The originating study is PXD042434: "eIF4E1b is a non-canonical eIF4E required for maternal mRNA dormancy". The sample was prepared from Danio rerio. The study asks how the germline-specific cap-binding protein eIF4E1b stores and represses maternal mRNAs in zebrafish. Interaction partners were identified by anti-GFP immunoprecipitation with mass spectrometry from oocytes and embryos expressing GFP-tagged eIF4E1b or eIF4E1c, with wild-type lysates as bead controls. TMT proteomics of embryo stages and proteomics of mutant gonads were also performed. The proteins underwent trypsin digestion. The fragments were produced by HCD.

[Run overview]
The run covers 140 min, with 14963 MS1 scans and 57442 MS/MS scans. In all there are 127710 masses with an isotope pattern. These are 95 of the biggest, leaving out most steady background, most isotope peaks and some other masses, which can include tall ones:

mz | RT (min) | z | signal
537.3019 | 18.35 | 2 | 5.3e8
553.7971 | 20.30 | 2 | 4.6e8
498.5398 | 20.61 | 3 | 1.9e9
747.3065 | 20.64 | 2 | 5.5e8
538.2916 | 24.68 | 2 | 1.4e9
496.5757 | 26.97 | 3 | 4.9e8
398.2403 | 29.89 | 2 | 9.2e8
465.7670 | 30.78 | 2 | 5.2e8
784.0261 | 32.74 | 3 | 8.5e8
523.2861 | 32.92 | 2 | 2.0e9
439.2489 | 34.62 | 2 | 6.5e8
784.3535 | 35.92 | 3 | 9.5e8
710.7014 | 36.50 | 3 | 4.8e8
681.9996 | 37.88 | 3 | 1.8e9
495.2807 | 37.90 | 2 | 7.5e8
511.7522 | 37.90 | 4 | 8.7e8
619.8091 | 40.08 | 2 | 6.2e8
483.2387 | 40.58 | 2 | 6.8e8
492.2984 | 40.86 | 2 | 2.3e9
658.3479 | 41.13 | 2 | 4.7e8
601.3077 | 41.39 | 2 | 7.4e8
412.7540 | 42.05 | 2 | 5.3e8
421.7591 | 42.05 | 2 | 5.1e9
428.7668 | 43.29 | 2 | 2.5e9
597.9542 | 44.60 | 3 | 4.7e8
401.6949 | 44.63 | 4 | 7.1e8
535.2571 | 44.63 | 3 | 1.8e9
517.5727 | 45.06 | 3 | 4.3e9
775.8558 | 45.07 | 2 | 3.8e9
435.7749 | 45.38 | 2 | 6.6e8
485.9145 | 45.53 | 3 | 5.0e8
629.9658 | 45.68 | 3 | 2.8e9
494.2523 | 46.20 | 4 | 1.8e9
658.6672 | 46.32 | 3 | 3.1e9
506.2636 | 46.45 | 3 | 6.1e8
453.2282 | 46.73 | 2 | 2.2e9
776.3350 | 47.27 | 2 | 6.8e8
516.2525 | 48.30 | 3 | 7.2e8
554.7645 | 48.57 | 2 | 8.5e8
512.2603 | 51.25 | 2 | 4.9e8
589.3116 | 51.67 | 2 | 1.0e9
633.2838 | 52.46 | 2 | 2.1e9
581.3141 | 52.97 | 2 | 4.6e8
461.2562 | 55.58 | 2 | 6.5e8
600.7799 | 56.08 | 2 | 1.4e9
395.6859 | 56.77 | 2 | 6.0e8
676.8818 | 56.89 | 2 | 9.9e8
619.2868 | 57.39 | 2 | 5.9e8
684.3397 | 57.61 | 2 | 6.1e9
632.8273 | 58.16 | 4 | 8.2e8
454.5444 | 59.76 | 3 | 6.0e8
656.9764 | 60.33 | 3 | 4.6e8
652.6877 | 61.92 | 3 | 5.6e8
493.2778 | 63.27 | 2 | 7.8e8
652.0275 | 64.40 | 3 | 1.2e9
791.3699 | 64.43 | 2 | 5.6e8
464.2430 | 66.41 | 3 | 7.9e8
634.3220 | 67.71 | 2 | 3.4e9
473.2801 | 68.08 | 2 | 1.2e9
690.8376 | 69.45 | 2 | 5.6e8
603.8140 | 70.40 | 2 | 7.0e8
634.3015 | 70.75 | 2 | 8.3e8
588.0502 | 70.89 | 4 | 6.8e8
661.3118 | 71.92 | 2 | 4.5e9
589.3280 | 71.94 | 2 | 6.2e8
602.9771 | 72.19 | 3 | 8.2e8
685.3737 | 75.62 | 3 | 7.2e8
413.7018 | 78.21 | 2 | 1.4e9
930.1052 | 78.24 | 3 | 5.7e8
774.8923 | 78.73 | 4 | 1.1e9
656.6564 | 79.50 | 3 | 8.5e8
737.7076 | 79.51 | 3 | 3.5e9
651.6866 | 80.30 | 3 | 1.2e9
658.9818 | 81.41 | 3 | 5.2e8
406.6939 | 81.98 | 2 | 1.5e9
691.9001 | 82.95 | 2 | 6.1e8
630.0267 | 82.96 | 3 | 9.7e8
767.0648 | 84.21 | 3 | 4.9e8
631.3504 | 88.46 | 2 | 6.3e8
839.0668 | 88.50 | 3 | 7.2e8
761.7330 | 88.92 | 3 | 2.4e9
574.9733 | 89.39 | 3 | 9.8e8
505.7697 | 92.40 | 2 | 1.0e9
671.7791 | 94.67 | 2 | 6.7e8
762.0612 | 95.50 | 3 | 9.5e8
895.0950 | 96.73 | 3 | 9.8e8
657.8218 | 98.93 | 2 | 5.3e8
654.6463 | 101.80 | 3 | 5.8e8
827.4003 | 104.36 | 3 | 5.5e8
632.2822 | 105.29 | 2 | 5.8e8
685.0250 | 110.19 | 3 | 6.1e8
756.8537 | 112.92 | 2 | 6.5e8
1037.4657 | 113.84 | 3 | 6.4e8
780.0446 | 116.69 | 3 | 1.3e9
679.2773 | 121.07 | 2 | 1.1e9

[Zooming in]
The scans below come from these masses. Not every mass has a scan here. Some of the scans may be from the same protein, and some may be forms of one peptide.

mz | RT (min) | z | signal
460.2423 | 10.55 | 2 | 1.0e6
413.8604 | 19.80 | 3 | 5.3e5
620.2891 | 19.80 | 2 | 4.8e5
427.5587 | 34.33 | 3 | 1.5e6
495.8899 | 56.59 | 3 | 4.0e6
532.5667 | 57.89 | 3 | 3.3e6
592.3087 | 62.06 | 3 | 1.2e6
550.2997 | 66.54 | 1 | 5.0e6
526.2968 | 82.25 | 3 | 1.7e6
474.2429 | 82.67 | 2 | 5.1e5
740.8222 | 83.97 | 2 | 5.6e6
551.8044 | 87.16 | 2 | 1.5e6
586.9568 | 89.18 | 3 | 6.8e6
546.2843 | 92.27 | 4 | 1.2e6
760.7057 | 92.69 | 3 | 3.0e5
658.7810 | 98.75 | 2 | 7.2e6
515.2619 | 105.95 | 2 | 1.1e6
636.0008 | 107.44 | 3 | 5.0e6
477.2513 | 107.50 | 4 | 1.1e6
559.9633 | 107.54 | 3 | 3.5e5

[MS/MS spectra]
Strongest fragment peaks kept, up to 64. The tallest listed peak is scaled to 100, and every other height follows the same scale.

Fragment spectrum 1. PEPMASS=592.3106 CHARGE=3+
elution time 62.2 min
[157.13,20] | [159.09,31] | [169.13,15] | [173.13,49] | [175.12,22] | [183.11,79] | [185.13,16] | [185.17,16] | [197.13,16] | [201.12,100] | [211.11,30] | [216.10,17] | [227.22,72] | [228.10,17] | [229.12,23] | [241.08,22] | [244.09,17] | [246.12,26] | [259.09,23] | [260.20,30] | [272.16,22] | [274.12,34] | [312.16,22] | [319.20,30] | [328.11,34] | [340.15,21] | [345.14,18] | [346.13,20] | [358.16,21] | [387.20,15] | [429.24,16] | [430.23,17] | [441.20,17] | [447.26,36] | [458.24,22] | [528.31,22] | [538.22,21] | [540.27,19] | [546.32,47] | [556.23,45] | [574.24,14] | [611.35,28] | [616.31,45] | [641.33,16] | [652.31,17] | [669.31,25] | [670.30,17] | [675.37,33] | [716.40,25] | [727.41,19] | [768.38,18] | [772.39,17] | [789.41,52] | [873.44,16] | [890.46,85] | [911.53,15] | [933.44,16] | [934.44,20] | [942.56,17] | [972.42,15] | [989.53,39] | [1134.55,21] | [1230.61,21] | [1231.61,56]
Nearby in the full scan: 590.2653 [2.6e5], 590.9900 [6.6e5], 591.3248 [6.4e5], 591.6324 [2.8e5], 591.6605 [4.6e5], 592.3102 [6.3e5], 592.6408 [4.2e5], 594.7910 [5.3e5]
Potential peptides:
- EVEESIVVTNEVQTAK (confidence 99%)
Ions assigned:
* 201.12 = a2
* 211.11 = b2-H2O
* 229.12 = b2
* 319.20 = y3
* 328.11 = int. EES-H2O
* 340.15 = b3-H2O
* 345.14 = int. TNE
* 346.13 = int. EES
* 358.16 = b3
* 429.24 = y4-H2O
* 430.23 = y4-NH3
* 447.26 = y4
* 528.31 = y5-H2O
* 546.32 = y5
* 556.23 = b5-H2O
* 574.24 = b5
* 669.31 = b6-H2O
* 675.37 = y6
* 768.38 = b7-H2O
* 772.39 = y7-NH3
* 789.41 = y7
* 873.44 = y8-NH3
* 890.46 = y8
* 989.53 = y9

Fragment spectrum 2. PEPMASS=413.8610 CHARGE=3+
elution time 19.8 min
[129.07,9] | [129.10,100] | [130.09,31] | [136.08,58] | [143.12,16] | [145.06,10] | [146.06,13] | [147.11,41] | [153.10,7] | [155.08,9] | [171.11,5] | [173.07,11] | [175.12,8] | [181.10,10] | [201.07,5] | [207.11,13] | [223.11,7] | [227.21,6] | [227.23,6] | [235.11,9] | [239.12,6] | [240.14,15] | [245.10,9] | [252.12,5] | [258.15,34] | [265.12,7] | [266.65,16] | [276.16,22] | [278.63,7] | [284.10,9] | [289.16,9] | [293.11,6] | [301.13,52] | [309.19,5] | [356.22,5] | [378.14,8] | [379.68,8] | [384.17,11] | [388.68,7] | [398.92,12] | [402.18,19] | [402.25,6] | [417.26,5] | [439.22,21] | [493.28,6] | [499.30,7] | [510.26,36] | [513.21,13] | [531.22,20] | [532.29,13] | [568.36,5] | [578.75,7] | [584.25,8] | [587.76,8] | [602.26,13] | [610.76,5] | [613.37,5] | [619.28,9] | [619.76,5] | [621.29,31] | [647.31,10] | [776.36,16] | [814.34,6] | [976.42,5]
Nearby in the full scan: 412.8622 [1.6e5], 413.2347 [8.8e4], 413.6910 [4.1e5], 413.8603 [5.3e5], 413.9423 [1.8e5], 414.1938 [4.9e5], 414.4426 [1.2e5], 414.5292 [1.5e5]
Potential peptides:
- YHTEAQAYEK (confidence 99%)
Ions assigned:
* 129.10 = y1-H2O
* 130.09 = y1-NH3
* 136.08 = imm(Y)
* 147.11 = y1
* 207.11 = int. AY-CO
* 235.11 = int. AY
* 239.12 = int. HT
* 258.15 = y2-H2O
* 265.12 = int. YE-CO
* 276.16 = y2
* 293.11 = int. YE
* 301.13 = b2
* 384.17 = b3-H2O
* 402.18 = b3
* 439.22 = y3
* 510.26 = y4
* 513.21 = b4-H2O
* 531.22 = b4
* 584.25 = b5-H2O
* 602.26 = b5
* 621.29 = y5-NH3

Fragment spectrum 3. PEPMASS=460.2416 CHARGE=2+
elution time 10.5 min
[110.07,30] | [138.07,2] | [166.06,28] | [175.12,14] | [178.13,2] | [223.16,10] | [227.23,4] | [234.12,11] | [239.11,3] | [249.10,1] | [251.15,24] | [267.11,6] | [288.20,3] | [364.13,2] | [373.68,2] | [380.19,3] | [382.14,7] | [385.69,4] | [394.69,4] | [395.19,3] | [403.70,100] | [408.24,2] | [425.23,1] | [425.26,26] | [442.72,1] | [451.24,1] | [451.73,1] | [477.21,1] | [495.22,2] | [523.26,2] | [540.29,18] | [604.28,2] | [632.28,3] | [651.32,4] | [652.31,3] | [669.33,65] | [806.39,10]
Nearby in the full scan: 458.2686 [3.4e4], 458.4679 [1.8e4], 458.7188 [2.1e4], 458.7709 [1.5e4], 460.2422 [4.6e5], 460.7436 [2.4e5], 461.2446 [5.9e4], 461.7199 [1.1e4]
Potential peptides:
- EHLDHLR (confidence 99%)
Ions assigned:
* 110.07 = imm(H)
* 175.12 = y1
* 239.11 = a2
* 249.10 = b2-H2O
* 267.11 = b2
* 288.20 = y2
* 380.19 = b3
* 408.24 = y3-NH3
* 425.26 = y3
* 451.24 = prec-H2O++
* 477.21 = b4-H2O
* 495.22 = b4
* 523.26 = y4-NH3
* 540.29 = y4
* 604.28 = a5
* 632.28 = b5

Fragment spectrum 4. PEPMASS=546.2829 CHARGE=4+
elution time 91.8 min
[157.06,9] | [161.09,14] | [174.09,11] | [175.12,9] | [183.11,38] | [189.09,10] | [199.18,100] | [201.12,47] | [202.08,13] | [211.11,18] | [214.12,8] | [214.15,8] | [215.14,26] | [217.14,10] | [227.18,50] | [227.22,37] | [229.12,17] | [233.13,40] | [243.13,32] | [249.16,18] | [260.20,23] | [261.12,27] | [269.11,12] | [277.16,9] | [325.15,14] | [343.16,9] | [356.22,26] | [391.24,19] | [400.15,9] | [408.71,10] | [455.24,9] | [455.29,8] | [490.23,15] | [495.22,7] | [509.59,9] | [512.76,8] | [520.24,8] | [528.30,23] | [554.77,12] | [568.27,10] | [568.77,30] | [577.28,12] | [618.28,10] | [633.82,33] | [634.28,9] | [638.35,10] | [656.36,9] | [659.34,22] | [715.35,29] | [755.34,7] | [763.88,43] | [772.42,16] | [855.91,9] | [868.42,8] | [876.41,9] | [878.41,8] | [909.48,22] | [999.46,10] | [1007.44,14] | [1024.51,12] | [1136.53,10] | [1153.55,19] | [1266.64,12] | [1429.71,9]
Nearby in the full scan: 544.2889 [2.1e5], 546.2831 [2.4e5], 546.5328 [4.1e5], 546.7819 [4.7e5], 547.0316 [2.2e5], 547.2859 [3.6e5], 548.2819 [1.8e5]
Potential peptides:
- LLEVNSPYLEDHLMHMIK (confidence 99%)
Ions assigned:
* 174.09 = int. NS-CO
* 199.18 = a2
* 201.12 = int. EV-CO
* 202.08 = int. NS
* 211.11 = int. EV-H2O
* 214.12 = int. VN
* 215.14 = int. LE-CO
* 227.18 = b2
* 229.12 = int. EV
* 233.13 = int. PY-CO
* 243.13 = int. LE
* 249.16 = int. YL-CO
* 260.20 = y2
* 261.12 = int. PY
* 269.11 = int. MH
* 277.16 = int. YL
* 325.15 = int. EVN-H2O
* 343.16 = int. EVN
* 356.22 = b3
* 391.24 = y3
* 400.15 = int. MHM
* 455.24 = y7++
* 455.29 = b4
* 495.22 = int. LEDH
* 509.59 = y12+++
* 512.76 = y8++
* 528.30 = y4
* 568.27 = y9-H2O++
* 568.77 = y9-NH3++
* 577.28 = y9++
* 618.28 = int. PYLED
* 633.82 = y10++
* 638.35 = b6-H2O
* 656.36 = b6
* 659.34 = y5
* 715.35 = y11++
* 755.34 = int. PYLEDH
* 763.88 = y12++
* 772.42 = y6
* 855.91 = y14-NH3++
* 909.48 = y7
* 1024.51 = y8
* 1136.53 = y9-NH3
* 1153.55 = y9
* 1266.64 = y10
* 1429.71 = y11

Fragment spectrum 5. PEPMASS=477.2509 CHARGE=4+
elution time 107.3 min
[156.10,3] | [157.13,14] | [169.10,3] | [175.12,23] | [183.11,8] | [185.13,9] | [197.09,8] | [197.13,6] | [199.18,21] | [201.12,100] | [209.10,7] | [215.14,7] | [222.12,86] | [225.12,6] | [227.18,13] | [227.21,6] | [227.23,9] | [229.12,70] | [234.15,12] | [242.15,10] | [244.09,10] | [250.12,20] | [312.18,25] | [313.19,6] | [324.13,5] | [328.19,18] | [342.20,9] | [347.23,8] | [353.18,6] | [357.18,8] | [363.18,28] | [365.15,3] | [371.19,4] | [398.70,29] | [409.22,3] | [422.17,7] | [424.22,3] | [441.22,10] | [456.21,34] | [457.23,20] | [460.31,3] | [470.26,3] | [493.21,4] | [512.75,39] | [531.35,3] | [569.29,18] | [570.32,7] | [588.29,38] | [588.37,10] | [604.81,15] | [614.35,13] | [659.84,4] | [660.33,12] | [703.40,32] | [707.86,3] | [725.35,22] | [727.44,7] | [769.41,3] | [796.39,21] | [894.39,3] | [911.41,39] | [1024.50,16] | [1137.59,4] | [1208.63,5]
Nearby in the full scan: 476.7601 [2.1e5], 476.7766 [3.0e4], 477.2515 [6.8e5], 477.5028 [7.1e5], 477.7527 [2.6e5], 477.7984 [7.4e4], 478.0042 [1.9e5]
Potential peptides:
- DLVELQALIDAHFEHR (confidence 99%)
Ions assigned:
* 157.13 = int. AL-CO
* 175.12 = y1
* 185.13 = int. AL
* 199.18 = int. LI-CO
* 201.12 = a2
* 209.10 = int. AH
* 227.18 = int. LI
* 229.12 = b2
* 242.15 = int. LQ
* 312.18 = y2
* 313.19 = int. LQA
* 324.13 = int. DAH
* 328.19 = b3
* 342.20 = int. LVE
* 353.18 = int. ELQ-H2O
* 363.18 = y5++
* 371.19 = int. ELQ
* 398.70 = y6++
* 441.22 = y3
* 456.21 = y7++
* 457.23 = b4
* 470.26 = int. VELQ
* 512.75 = y8++
* 569.29 = y9++
* 570.32 = b5
* 588.29 = y4
* 604.81 = y10++
* 659.84 = y11-H2O++
* 660.33 = y11-NH3++
* 725.35 = y5
* 769.41 = b7
* 796.39 = y6
* 894.39 = y7-NH3
* 911.41 = y7
* 1024.50 = y8
* 1137.59 = y9
* 1208.63 = y10

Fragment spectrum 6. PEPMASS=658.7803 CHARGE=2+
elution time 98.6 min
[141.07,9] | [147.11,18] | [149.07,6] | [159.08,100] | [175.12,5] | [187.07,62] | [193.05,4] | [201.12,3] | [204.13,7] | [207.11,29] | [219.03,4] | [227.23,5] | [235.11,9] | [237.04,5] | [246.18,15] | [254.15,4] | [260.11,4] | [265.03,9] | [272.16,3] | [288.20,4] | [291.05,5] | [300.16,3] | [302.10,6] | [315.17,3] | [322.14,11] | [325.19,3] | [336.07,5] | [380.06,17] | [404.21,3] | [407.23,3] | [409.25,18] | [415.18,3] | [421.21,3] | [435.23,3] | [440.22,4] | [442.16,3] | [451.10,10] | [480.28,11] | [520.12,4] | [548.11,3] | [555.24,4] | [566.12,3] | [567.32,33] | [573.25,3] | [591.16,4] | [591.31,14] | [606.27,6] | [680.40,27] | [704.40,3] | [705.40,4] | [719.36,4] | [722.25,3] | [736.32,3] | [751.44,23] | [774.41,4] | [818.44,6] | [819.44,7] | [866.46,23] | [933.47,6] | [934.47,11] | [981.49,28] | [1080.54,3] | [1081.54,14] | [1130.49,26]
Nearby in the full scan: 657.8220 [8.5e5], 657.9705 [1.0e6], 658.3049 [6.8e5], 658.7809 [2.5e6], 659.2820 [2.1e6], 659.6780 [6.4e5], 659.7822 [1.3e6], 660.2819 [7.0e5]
Potential peptides:
- DAC[+45.9877]DDALSAYVK (confidence 90%)
Ions assigned:
* 147.11 = y1
* 159.08 = a2
* 187.07 = b2
* 201.12 = int. LS
* 237.04 = int. C[+45.9877]D-CO
* 246.18 = y2
* 254.15 = int. ALS-H2O
* 265.03 = int. C[+45.9877]D
* 272.16 = int. ALS
* 300.16 = int. DAL
* 302.10 = int. DDA
* 322.14 = int. SAY
* 336.07 = b3
* 380.06 = int. C[+45.9877]DD
* 409.25 = y3
* 415.18 = int. DDAL
* 421.21 = int. SAYV
* 435.23 = int. LSAY
* 451.10 = b4
* 480.28 = y4
* 548.11 = b5-H2O
* 566.12 = b5
* 567.32 = y5
* 680.40 = y6
* 751.44 = y7
* 866.46 = y8
* 981.49 = y9
* 1130.49 = y10
Likely interfering peptide: SFFDNISSELR, 2+, precursor 657.82. Ions: y1 175.12, b2 235.11, y2 288.20, y5 591.31, y6 704.40, y7 818.44, y8 933.47

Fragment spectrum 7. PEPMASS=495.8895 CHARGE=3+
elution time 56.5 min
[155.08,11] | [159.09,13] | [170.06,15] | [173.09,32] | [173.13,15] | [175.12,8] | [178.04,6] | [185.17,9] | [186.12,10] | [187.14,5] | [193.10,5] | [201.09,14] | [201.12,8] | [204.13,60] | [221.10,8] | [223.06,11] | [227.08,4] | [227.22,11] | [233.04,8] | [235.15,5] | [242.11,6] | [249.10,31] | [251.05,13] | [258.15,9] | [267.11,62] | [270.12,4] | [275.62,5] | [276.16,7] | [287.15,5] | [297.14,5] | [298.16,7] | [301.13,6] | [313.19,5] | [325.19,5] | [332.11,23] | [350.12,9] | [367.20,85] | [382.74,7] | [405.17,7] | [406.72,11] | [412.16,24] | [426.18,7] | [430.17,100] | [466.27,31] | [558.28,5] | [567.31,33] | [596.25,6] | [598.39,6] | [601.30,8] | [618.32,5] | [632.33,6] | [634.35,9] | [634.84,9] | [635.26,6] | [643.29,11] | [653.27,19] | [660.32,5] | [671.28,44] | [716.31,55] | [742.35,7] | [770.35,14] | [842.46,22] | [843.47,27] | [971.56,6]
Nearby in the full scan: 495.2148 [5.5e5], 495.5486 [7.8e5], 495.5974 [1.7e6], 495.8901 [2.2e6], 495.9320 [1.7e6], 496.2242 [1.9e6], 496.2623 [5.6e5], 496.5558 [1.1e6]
Potential peptides:
- EHYPSGVC[+45.9877]TVYGK (confidence 90%)
Ions assigned:
* 173.13 = int. TV-CO
* 186.12 = y2-H2O
* 201.12 = int. TV
* 204.13 = y2
* 223.06 = int. C[+45.9877]T-CO
* 233.04 = int. C[+45.9877]T-H2O
* 242.11 = int. PSG
* 249.10 = b2-H2O
* 251.05 = int. C[+45.9877]T
* 267.11 = b2
* 301.13 = int. HY
* 332.11 = int. VC[+45.9877]T-H2O
* 350.12 = int. VC[+45.9877]T
* 367.20 = y3
* 412.16 = b3-H2O
* 430.17 = b3
* 466.27 = y4
* 567.31 = y5
* 596.25 = b5-H2O
* 643.29 = a6
* 653.27 = b6-H2O
* 671.28 = b6
* 716.31 = y6
* 742.35 = a7
* 770.35 = b7

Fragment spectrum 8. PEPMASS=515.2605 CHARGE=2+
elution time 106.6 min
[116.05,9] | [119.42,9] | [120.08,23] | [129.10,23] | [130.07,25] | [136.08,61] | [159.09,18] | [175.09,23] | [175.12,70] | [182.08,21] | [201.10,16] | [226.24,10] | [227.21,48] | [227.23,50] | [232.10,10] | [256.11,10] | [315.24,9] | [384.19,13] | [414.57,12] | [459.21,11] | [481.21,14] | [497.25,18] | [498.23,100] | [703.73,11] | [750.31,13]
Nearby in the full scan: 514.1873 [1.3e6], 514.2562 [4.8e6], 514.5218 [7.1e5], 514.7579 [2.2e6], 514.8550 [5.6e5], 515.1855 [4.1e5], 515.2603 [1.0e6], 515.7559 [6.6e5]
Potential peptides: unassigned

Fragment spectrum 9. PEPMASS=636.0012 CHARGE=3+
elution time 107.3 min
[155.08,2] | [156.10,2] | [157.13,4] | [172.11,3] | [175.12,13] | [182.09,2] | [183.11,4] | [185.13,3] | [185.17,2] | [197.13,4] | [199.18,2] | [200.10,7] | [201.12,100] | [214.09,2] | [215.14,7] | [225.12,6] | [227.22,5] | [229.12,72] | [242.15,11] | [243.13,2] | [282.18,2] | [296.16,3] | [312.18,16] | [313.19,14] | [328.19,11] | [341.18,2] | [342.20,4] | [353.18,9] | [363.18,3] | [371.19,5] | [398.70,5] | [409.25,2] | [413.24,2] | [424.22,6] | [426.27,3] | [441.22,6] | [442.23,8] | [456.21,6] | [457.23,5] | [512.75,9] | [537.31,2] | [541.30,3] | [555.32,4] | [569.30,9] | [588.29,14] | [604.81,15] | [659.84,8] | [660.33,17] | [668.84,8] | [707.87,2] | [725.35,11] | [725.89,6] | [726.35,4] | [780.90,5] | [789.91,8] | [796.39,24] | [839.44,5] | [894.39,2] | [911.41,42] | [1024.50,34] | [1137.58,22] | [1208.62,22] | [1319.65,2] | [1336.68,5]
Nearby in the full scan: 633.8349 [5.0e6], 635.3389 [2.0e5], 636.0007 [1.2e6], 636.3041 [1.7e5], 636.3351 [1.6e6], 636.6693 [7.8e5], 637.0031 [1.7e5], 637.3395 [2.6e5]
The same neutral mass as scan 5, at another charge and at about the same time. The peaks in common include scan 5's y7, y7++, y8, y8++, y9, y9++, y10 and y10++.
Potential peptides:
- DLVELQALIDAHFEHR (confidence 99%)
Ions assigned:
* 157.13 = int. AL-CO
* 172.11 = int. QA-CO
* 175.12 = y1
* 185.13 = int. AL
* 200.10 = int. QA
* 201.12 = a2
* 215.14 = int. EL-CO
* 225.12 = int. EL-H2O
* 229.12 = b2
* 242.15 = int. LQ
* 243.13 = int. EL
* 312.18 = y2
* 313.19 = int. LQA
* 328.19 = b3
* 342.20 = int. LVE
* 353.18 = int. ELQ-H2O
* 363.18 = y5++
* 371.19 = int. ELQ
* 398.70 = y6++
* 413.24 = int. ALID
* 426.27 = int. LQAL
* 441.22 = y3
* 442.23 = int. ELQA
* 456.21 = y7++
* 457.23 = b4
* 512.75 = y8++
* 569.30 = y9++
* 588.29 = y4
* 604.81 = y10++
* 659.84 = y11-H2O++
* 660.33 = y11-NH3++
* 668.84 = y11++
* 725.35 = y5
* 780.90 = y13-H2O++
* 789.91 = y13++
* 796.39 = y6
* 839.44 = y14++
* 894.39 = y7-NH3
* 911.41 = y7
* 1024.50 = y8
* 1137.58 = y9
* 1208.62 = y10
* 1319.65 = y11-NH3
* 1336.68 = y11

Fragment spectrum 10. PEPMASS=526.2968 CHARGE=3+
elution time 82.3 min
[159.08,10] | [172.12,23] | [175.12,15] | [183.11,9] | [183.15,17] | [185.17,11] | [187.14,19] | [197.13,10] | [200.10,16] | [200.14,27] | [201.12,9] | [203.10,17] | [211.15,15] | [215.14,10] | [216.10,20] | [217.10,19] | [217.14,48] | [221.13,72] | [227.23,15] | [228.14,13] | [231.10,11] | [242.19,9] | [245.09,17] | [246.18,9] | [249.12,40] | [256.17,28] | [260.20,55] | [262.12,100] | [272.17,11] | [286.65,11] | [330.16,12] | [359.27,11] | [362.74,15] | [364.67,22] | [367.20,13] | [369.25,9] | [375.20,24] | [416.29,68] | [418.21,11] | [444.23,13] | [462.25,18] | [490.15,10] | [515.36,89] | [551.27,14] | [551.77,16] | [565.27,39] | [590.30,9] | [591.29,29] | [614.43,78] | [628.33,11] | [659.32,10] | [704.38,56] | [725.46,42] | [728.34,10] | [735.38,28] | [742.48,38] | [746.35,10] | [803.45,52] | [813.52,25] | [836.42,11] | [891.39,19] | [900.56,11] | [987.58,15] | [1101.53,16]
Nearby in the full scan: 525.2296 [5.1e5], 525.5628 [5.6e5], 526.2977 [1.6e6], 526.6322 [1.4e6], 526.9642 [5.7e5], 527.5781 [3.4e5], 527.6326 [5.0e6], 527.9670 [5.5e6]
Potential peptides:
- FNISQSSAQVVGVLK (confidence 99%)
Ions assigned:
* 242.19 = y2-H2O
* 245.09 = b2-NH3
* 256.17 = int. VVG
* 260.20 = y2
* 262.12 = b2
* 359.27 = y3
* 369.25 = int. VGVL
* 375.20 = b3
* 416.29 = y4
* 444.23 = b4-H2O
* 515.36 = y5
* 590.30 = b5
* 614.43 = y6
* 659.32 = b6-H2O
* 725.46 = y7-NH3
* 742.48 = y7
* 746.35 = b7-H2O
* 813.52 = y8
* 900.56 = y9
* 987.58 = y10
Likely interfering peptide: AKLEADLTGLFNER, 3+, precursor 526.28. Ions: y1 175.12, b2 200.14, y3 418.21, y4 565.27, b6 628.33, y6 735.38, y7 836.42

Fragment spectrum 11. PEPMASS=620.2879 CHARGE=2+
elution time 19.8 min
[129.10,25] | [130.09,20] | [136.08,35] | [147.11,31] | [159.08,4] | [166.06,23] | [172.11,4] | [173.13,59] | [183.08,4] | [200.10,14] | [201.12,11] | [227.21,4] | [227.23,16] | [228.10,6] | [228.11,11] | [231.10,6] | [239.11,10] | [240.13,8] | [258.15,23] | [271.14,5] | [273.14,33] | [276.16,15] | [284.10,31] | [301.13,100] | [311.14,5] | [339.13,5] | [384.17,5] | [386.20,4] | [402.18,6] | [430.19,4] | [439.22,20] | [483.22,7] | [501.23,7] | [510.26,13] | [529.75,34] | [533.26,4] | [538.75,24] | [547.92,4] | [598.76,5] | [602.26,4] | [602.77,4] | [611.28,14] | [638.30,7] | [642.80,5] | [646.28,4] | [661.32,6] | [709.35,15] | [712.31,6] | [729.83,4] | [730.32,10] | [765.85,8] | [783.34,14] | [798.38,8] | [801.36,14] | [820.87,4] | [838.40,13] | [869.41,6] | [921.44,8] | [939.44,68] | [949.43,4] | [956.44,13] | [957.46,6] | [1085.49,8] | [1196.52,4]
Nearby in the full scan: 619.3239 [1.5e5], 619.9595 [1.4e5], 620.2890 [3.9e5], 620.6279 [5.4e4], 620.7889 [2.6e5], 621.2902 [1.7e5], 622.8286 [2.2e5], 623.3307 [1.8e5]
The same neutral mass as scan 2, at another charge and at about the same time. The peaks in common include scan 2's b2, b3, b5, y1, y2, y3 and y4.
Potential peptides:
- YHTEAQAYEK (confidence 99%)
Ions assigned:
* 129.10 = y1-H2O
* 130.09 = y1-NH3
* 136.08 = imm(Y)
* 147.11 = y1
* 172.11 = int. AQ-CO
* 200.10 = int. AQ
* 231.10 = int. TE
* 239.11 = int. HT
* 258.15 = y2-H2O
* 271.14 = int. AQA
* 273.14 = a2
* 276.16 = y2
* 301.13 = b2
* 384.17 = b3-H2O
* 402.18 = b3
* 430.19 = int. TEAQ
* 439.22 = y3
* 510.26 = y4
* 529.75 = y9-H2O++
* 538.75 = y9++
* 602.26 = b5
* 611.28 = prec-H2O++
* 709.35 = y6
* 712.31 = b6-H2O
* 730.32 = b6
* 783.34 = b7-H2O
* 801.36 = b7
* 838.40 = y7
* 921.44 = y8-H2O
* 939.44 = y8

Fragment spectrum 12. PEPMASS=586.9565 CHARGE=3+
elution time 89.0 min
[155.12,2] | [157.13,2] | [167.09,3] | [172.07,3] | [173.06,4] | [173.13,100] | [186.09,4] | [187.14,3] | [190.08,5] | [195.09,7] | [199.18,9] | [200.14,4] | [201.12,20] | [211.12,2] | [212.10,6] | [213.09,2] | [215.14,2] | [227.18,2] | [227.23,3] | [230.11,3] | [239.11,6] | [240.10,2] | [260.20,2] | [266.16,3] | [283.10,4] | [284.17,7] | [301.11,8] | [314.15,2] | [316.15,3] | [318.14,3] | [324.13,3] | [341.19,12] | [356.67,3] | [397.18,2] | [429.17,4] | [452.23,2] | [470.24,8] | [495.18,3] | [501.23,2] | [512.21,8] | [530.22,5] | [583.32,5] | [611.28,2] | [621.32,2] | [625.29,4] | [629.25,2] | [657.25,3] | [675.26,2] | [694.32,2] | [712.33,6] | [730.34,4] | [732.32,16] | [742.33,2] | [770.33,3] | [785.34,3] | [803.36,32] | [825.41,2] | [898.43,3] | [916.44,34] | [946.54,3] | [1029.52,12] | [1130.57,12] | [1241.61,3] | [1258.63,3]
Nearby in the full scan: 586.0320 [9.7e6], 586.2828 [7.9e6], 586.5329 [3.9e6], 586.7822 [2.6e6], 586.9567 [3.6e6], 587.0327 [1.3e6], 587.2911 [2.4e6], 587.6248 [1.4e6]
Potential peptides:
- TVDGQQTIIAC[+45.9877]IEGHK (confidence 90%)
Ions assigned:
* 167.09 = int. GH-CO
* 173.06 = int. DG
* 173.13 = a2
* 186.09 = int. GQ
* 187.14 = int. TI-CO
* 195.09 = int. GH
* 199.18 = int. II-CO
* 201.12 = b2
* 212.10 = int. QT-H2O
* 215.14 = int. TI
* 227.18 = int. II
* 230.11 = int. QT
* 266.16 = y2-H2O
* 284.17 = y2
* 301.11 = int. DGQ
* 314.15 = int. GQQ
* 316.15 = b3
* 324.13 = int. EGH
* 341.19 = y3
* 429.17 = int. DGQQ
* 452.23 = y4-H2O
* 470.24 = y4
* 501.23 = b5
* 583.32 = y5
* 611.28 = b6-H2O
* 712.33 = b7-H2O
* 730.34 = b7
* 732.32 = y6
* 785.34 = y7-H2O
* 803.36 = y7
* 825.41 = b8-H2O
* 898.43 = y8-H2O
* 916.44 = y8
* 1029.52 = y9
* 1130.57 = y10
* 1241.61 = y11-NH3
* 1258.63 = y11

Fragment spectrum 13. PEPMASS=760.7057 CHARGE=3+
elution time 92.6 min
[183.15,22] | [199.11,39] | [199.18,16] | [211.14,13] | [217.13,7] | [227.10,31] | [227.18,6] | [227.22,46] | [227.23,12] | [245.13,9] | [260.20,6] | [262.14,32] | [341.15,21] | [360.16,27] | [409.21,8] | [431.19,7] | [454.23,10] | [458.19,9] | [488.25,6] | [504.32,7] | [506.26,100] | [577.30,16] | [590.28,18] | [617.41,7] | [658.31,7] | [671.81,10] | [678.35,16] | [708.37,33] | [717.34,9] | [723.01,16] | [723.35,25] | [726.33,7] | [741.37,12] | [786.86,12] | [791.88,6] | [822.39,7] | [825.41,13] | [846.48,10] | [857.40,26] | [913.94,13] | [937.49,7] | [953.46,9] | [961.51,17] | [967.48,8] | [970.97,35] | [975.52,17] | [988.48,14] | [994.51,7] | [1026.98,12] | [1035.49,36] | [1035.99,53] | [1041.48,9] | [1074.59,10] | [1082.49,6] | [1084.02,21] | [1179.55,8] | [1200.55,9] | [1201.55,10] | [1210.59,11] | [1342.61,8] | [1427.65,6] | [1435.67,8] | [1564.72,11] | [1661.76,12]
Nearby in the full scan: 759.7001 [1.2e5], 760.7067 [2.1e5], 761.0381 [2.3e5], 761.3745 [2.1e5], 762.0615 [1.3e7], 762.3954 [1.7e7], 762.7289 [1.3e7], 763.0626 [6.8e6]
Potential peptides:
- LPENIMRPEPDYFTAPFDK (confidence 99%)
Ions assigned:
* 183.15 = a2
* 199.11 = int. PE-CO
* 211.14 = b2
* 227.10 = int. PE
* 245.13 = int. IM
* 262.14 = y2
* 341.15 = int. PEN
* 360.16 = int. PFD
* 409.21 = y3
* 431.19 = int. APFD
* 454.23 = b4
* 488.25 = y4-H2O
* 506.26 = y4
* 577.30 = y5
* 678.35 = y6
* 723.01 = y18+++
* 723.35 = y18+++ isotope
* 741.37 = int. PENIMR
* 791.88 = y13++
* 825.41 = y7
* 857.40 = y14++
* 913.94 = y15++
* 970.97 = y16++
* 988.48 = y8
* 1035.49 = y17++
* 1035.99 = y17++ isotope
* 1084.02 = y18++
* 1200.55 = y10
* 1201.55 = y10 isotope

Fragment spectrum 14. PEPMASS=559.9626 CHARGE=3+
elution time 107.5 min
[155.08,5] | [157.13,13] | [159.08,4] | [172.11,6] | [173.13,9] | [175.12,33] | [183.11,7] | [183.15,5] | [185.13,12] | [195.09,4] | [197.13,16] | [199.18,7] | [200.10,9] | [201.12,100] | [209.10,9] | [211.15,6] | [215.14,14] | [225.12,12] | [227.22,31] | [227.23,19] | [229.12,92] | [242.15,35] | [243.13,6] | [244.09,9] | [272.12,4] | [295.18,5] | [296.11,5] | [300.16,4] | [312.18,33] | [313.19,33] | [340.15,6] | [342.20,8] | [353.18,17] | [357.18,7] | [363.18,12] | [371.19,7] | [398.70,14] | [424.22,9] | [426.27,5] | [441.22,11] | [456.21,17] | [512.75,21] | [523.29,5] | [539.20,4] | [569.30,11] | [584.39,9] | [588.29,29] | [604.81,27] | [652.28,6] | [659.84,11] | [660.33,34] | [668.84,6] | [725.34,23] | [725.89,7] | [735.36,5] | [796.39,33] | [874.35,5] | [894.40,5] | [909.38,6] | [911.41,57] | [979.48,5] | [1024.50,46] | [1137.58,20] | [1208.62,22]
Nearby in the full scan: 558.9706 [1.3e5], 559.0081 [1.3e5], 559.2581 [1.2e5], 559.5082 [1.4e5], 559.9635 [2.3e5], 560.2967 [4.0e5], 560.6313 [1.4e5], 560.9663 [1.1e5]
Compared with scan 5, this peptide measures about 228.11 Da lighter. Recurring here: that scan's y7, y7++, y8, y8++, y9, y9++, y10 and y10++. Moved by the same mass: that scan's b4 to 229.12 (b2 here), b5 to 342.20 (b3 here).
Potential peptides:
- VELQALIDAHFEHR (confidence 99%)
Ions assigned:
* 157.13 = int. AL-CO
* 172.11 = int. QA-CO
* 175.12 = y1
* 185.13 = int. AL
* 200.10 = int. QA
* 201.12 = a2
* 209.10 = int. AH
* 215.14 = int. EL-CO
* 225.12 = int. EL-H2O
* 229.12 = b2
* 242.15 = int. LQ
* 243.13 = int. EL
* 300.16 = int. IDA
* 312.18 = y2
* 313.19 = int. LQA
* 342.20 = b3
* 353.18 = int. ELQ-H2O
* 363.18 = y5++
* 371.19 = int. ELQ
* 398.70 = y6++
* 426.27 = int. LQAL
* 441.22 = y3
* 456.21 = y7++
* 512.75 = y8++
* 523.29 = b5-H2O
* 569.30 = y9++
* 588.29 = y4
* 604.81 = y10++
* 659.84 = y11-H2O++
* 660.33 = y11-NH3++
* 668.84 = y11++
* 725.34 = y5
* 796.39 = y6
* 911.41 = y7
* 1024.50 = y8
* 1137.58 = y9
* 1208.62 = y10

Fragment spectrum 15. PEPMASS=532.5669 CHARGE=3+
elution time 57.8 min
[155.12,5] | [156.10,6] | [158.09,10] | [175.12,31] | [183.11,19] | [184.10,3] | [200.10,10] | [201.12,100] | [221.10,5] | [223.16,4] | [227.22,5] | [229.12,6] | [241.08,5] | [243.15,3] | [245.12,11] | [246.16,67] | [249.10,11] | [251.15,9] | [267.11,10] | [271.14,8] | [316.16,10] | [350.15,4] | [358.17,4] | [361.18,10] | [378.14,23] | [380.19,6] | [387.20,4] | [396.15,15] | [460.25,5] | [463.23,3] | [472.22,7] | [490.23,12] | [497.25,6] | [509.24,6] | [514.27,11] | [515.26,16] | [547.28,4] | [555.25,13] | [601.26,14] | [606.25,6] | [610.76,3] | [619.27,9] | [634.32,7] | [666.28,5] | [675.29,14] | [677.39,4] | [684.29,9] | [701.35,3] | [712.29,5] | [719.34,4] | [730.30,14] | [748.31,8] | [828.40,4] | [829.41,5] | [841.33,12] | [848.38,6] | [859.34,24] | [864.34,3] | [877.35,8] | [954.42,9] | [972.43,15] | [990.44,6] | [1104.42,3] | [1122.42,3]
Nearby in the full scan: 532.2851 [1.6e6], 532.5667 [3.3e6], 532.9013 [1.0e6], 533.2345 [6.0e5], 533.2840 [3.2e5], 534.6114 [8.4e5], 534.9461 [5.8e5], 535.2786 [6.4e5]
Potential peptides: unassigned

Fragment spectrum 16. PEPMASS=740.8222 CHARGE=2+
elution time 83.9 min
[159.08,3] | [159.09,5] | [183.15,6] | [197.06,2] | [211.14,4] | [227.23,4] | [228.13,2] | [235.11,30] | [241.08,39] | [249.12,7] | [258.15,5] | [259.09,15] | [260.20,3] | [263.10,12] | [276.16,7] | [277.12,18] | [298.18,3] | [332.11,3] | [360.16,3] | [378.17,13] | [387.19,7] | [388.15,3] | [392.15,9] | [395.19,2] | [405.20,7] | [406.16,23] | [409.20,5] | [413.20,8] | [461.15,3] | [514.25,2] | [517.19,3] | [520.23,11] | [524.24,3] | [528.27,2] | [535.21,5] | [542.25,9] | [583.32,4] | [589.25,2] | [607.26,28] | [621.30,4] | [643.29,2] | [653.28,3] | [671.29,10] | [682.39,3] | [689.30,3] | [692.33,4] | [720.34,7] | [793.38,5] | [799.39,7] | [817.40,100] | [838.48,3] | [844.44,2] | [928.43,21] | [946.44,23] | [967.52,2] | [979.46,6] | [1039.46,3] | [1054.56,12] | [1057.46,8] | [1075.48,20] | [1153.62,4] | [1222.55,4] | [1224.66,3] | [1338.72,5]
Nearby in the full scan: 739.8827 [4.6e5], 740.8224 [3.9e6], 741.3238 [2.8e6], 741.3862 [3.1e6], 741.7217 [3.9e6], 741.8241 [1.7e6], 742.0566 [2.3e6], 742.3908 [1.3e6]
Potential peptides:
- [Acetyl]-TDFEEPLSDEEK (confidence 99%)
Ions assigned:
* 183.15 = int. PL-CO
* 211.14 = int. PL
* 235.11 = int. DF-CO
* 241.08 = b2-H2O
* 249.12 = int. FE-CO
* 258.15 = y2-H2O
* 259.09 = b2
* 263.10 = int. DF
* 276.16 = y2
* 277.12 = int. FE
* 298.18 = int. PLS
* 332.11 = int. SDE
* 378.17 = a3
* 387.19 = y3-H2O
* 388.15 = b3-H2O
* 392.15 = int. DFE
* 405.20 = y3
* 406.16 = b3
* 409.20 = y7++
* 413.20 = int. PLSD
* 461.15 = int. SDEE
* 517.19 = b4-H2O
* 520.23 = y4
* 535.21 = b4
* 542.25 = int. PLSDE
* 589.25 = y5-H2O
* 607.26 = y5
* 671.29 = int. PLSDEE
* 720.34 = y6
* 799.39 = y7-H2O
* 817.40 = y7
* 928.43 = y8-H2O
* 946.44 = y8
* 1075.48 = y9
* 1222.55 = y10
Likely interfering peptide: SAQGALENINAVSEGVVHADLK, 3+, precursor 741.39. Ions: b2 159.08, y2 260.20, y5 583.32, y6 682.39, y8 838.48, y9 967.52, y10 1054.56, y11 1153.62, y12 1224.66

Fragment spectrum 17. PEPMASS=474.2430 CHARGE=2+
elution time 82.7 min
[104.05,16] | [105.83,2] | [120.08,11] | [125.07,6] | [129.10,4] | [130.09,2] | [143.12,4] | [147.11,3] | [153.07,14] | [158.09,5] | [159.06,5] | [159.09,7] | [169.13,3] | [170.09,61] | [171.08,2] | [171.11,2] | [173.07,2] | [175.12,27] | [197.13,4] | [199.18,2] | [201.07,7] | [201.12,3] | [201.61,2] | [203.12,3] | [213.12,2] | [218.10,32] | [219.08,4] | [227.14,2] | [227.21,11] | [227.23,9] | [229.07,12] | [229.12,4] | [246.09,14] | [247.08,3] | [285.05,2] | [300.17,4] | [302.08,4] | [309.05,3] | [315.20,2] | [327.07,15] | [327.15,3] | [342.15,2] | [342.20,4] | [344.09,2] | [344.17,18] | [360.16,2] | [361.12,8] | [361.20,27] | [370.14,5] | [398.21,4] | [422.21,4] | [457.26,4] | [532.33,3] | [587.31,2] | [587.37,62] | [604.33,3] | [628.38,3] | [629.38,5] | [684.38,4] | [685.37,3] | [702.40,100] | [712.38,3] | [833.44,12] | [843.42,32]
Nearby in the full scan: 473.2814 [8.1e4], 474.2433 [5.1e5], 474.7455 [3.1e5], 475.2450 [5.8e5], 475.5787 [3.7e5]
Potential peptides:
- NMDLLWR (confidence 99%)
Ions assigned:
* 104.05 = imm(M)
* 158.09 = y1-NH3
* 159.09 = imm(W)
* 175.12 = y1
* 201.12 = int. DL-CO
* 218.10 = a2
* 219.08 = int. MD-CO
* 229.07 = b2-NH3
* 229.12 = int. DL
* 246.09 = b2
* 247.08 = int. MD
* 300.17 = int. LW
* 342.20 = int. DLL
* 344.09 = b3-NH3
* 344.17 = y2-NH3
* 360.16 = int. MDL
* 361.12 = b3
* 361.20 = y2
* 457.26 = y3-NH3
* 587.37 = y4
* 684.38 = y5-H2O
* 685.37 = y5-NH3
* 702.40 = y5
* 833.44 = y6

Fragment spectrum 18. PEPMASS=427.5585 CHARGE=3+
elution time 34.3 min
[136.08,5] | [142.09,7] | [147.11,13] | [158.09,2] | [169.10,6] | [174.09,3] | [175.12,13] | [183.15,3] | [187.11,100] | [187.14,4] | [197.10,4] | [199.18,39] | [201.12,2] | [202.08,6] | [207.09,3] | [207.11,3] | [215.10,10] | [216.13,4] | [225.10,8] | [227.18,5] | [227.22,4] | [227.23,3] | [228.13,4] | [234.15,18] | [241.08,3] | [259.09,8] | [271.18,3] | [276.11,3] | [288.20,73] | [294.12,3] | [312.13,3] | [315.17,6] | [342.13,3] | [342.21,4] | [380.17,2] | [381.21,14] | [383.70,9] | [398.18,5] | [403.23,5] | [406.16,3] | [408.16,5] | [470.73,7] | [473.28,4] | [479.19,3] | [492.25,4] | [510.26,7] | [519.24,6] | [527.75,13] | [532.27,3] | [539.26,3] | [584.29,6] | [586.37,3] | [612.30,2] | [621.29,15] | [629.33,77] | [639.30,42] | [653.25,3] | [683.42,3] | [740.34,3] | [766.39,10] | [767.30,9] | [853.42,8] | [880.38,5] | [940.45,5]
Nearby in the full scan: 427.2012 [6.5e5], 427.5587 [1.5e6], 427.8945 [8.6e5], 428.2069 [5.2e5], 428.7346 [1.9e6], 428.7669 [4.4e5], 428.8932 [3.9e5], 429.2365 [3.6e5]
Potential peptides:
- LLNSSHPEDLR (confidence 99%)
Ions assigned:
* 158.09 = y1-NH3
* 174.09 = int. NS-CO
* 175.12 = y1
* 197.10 = int. SH-CO
* 199.18 = a2
* 202.08 = int. NS
* 207.09 = int. SH-H2O
* 225.10 = int. SH
* 227.18 = b2
* 228.13 = int. LN
* 271.18 = y2-NH3
* 288.20 = y2
* 294.12 = int. SSH-H2O
* 312.13 = int. SSH
* 315.17 = y5++
* 342.13 = int. PED
* 383.70 = y6++
* 403.23 = y3
* 470.73 = y8++
* 479.19 = int. HPED
* 519.24 = y9-NH3++
* 527.75 = y9++
* 532.27 = y4
* 584.29 = y10++
* 612.30 = y5-NH3
* 629.33 = y5
* 766.39 = y6
* 853.42 = y7
* 940.45 = y8

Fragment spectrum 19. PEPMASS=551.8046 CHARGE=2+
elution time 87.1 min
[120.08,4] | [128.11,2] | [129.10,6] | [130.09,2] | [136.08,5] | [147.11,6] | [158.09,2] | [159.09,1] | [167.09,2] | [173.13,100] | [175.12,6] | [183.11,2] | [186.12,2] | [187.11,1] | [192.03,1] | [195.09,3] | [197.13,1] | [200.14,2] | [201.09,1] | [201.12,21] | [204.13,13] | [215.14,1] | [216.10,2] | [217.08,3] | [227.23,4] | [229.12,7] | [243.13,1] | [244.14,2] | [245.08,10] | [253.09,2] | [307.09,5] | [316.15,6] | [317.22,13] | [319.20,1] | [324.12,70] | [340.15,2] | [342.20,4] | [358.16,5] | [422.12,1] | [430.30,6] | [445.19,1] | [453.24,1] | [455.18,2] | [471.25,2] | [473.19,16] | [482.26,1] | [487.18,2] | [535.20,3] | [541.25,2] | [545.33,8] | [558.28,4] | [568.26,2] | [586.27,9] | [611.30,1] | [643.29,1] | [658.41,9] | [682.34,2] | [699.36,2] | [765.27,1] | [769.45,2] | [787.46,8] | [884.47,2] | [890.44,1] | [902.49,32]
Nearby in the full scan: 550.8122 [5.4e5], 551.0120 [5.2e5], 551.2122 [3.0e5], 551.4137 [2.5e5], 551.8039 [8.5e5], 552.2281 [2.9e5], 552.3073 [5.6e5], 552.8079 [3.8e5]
Potential peptides:
- SLDELDLLGK (confidence 99%)
Ions assigned:
* 129.10 = y1-H2O
* 130.09 = y1-NH3
* 147.11 = y1
* 173.13 = a2
* 183.11 = b2-H2O
* 186.12 = y2-H2O
* 187.11 = y2-NH3
* 201.12 = b2
* 204.13 = y2
* 215.14 = int. EL-CO
* 217.08 = int. DE-CO
* 229.12 = int. LD
* 243.13 = int. EL
* 245.08 = int. DE
* 316.15 = b3
* 317.22 = y3
* 340.15 = int. LDE-H2O
* 342.20 = int. LDL
* 358.16 = int. LDE
* 430.30 = y4
* 445.19 = b4
* 471.25 = int. LDEL
* 473.19 = int. DELD
* 545.33 = y5
* 558.28 = b5
* 658.41 = y6
* 769.45 = y7-H2O
* 787.46 = y7
* 884.47 = y8-H2O
* 902.49 = y8

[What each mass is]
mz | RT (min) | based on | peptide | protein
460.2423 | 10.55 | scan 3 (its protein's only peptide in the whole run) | EHLDHLR | l3hypdh (rests on one peptide)
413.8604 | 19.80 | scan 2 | YHTEAQAYEK | nup155
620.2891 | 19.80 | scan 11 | YHTEAQAYEK | nup155
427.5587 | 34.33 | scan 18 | LLNSSHPEDLR | gga1
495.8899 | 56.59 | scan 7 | EHYPSGVC[+45.9877]TVYGK | capza1b
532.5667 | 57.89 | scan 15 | unknown | -
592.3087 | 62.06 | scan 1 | EVEESIVVTNEVQTAK | capza1b
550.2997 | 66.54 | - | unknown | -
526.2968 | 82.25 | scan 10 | FNISQSSAQVVGVLK | capza1b
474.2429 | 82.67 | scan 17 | NMDLLWR | nup155
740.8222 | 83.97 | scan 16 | [Acetyl]-TDFEEPLSDEEK | capza1b
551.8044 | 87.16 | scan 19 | SLDELDLLGK | gga1
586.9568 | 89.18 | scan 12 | TVDGQQTIIAC[+45.9877]IEGHK | capza1b
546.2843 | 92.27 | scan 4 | LLEVNSPYLEDHLMHMIK | nup155
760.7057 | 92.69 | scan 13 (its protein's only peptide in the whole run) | LPENIMRPEPDYFTAPFDK | ano5b (rests on one peptide)
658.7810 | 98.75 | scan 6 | DAC[+45.9877]DDALSAYVK | capza1b
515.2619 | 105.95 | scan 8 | unknown | -
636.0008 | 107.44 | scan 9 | DLVELQALIDAHFEHR | tnnt3b
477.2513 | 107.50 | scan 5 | DLVELQALIDAHFEHR | tnnt3b
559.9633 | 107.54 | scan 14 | VELQALIDAHFEHR | tnnt3b

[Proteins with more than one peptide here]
- Scans 1, 6, 7, 10, 12 and 16: 6 peptides of F-actin-capping protein subunit alpha (capza1b, Q6ZM50). These scans cover residues 2-13, 122-162, 179-193 and 211-226 of its 286 residues.
- Scans 2, 4, 11 and 17: 3 peptides of Nuclear pore complex protein Nup155 (nup155, Q7ZW07). These scans cover residues 766-775, 1052-1069 and 1077-1083 of its 1391 residues.
- Scans 5, 9 and 14: 2 peptides of Troponin T type 3b (Skeletal, fast) isoform X2 (tnnt3b, A0AB32TXX1). These scans cover residues 111-126 of its 297 residues.
- Scans 18 and 19: 2 peptides of ADP-ribosylation factor-binding protein GGA1 (gga1, A0A2R8QEJ6). These scans cover residues 181-191 and 416-425 of its 635 residues.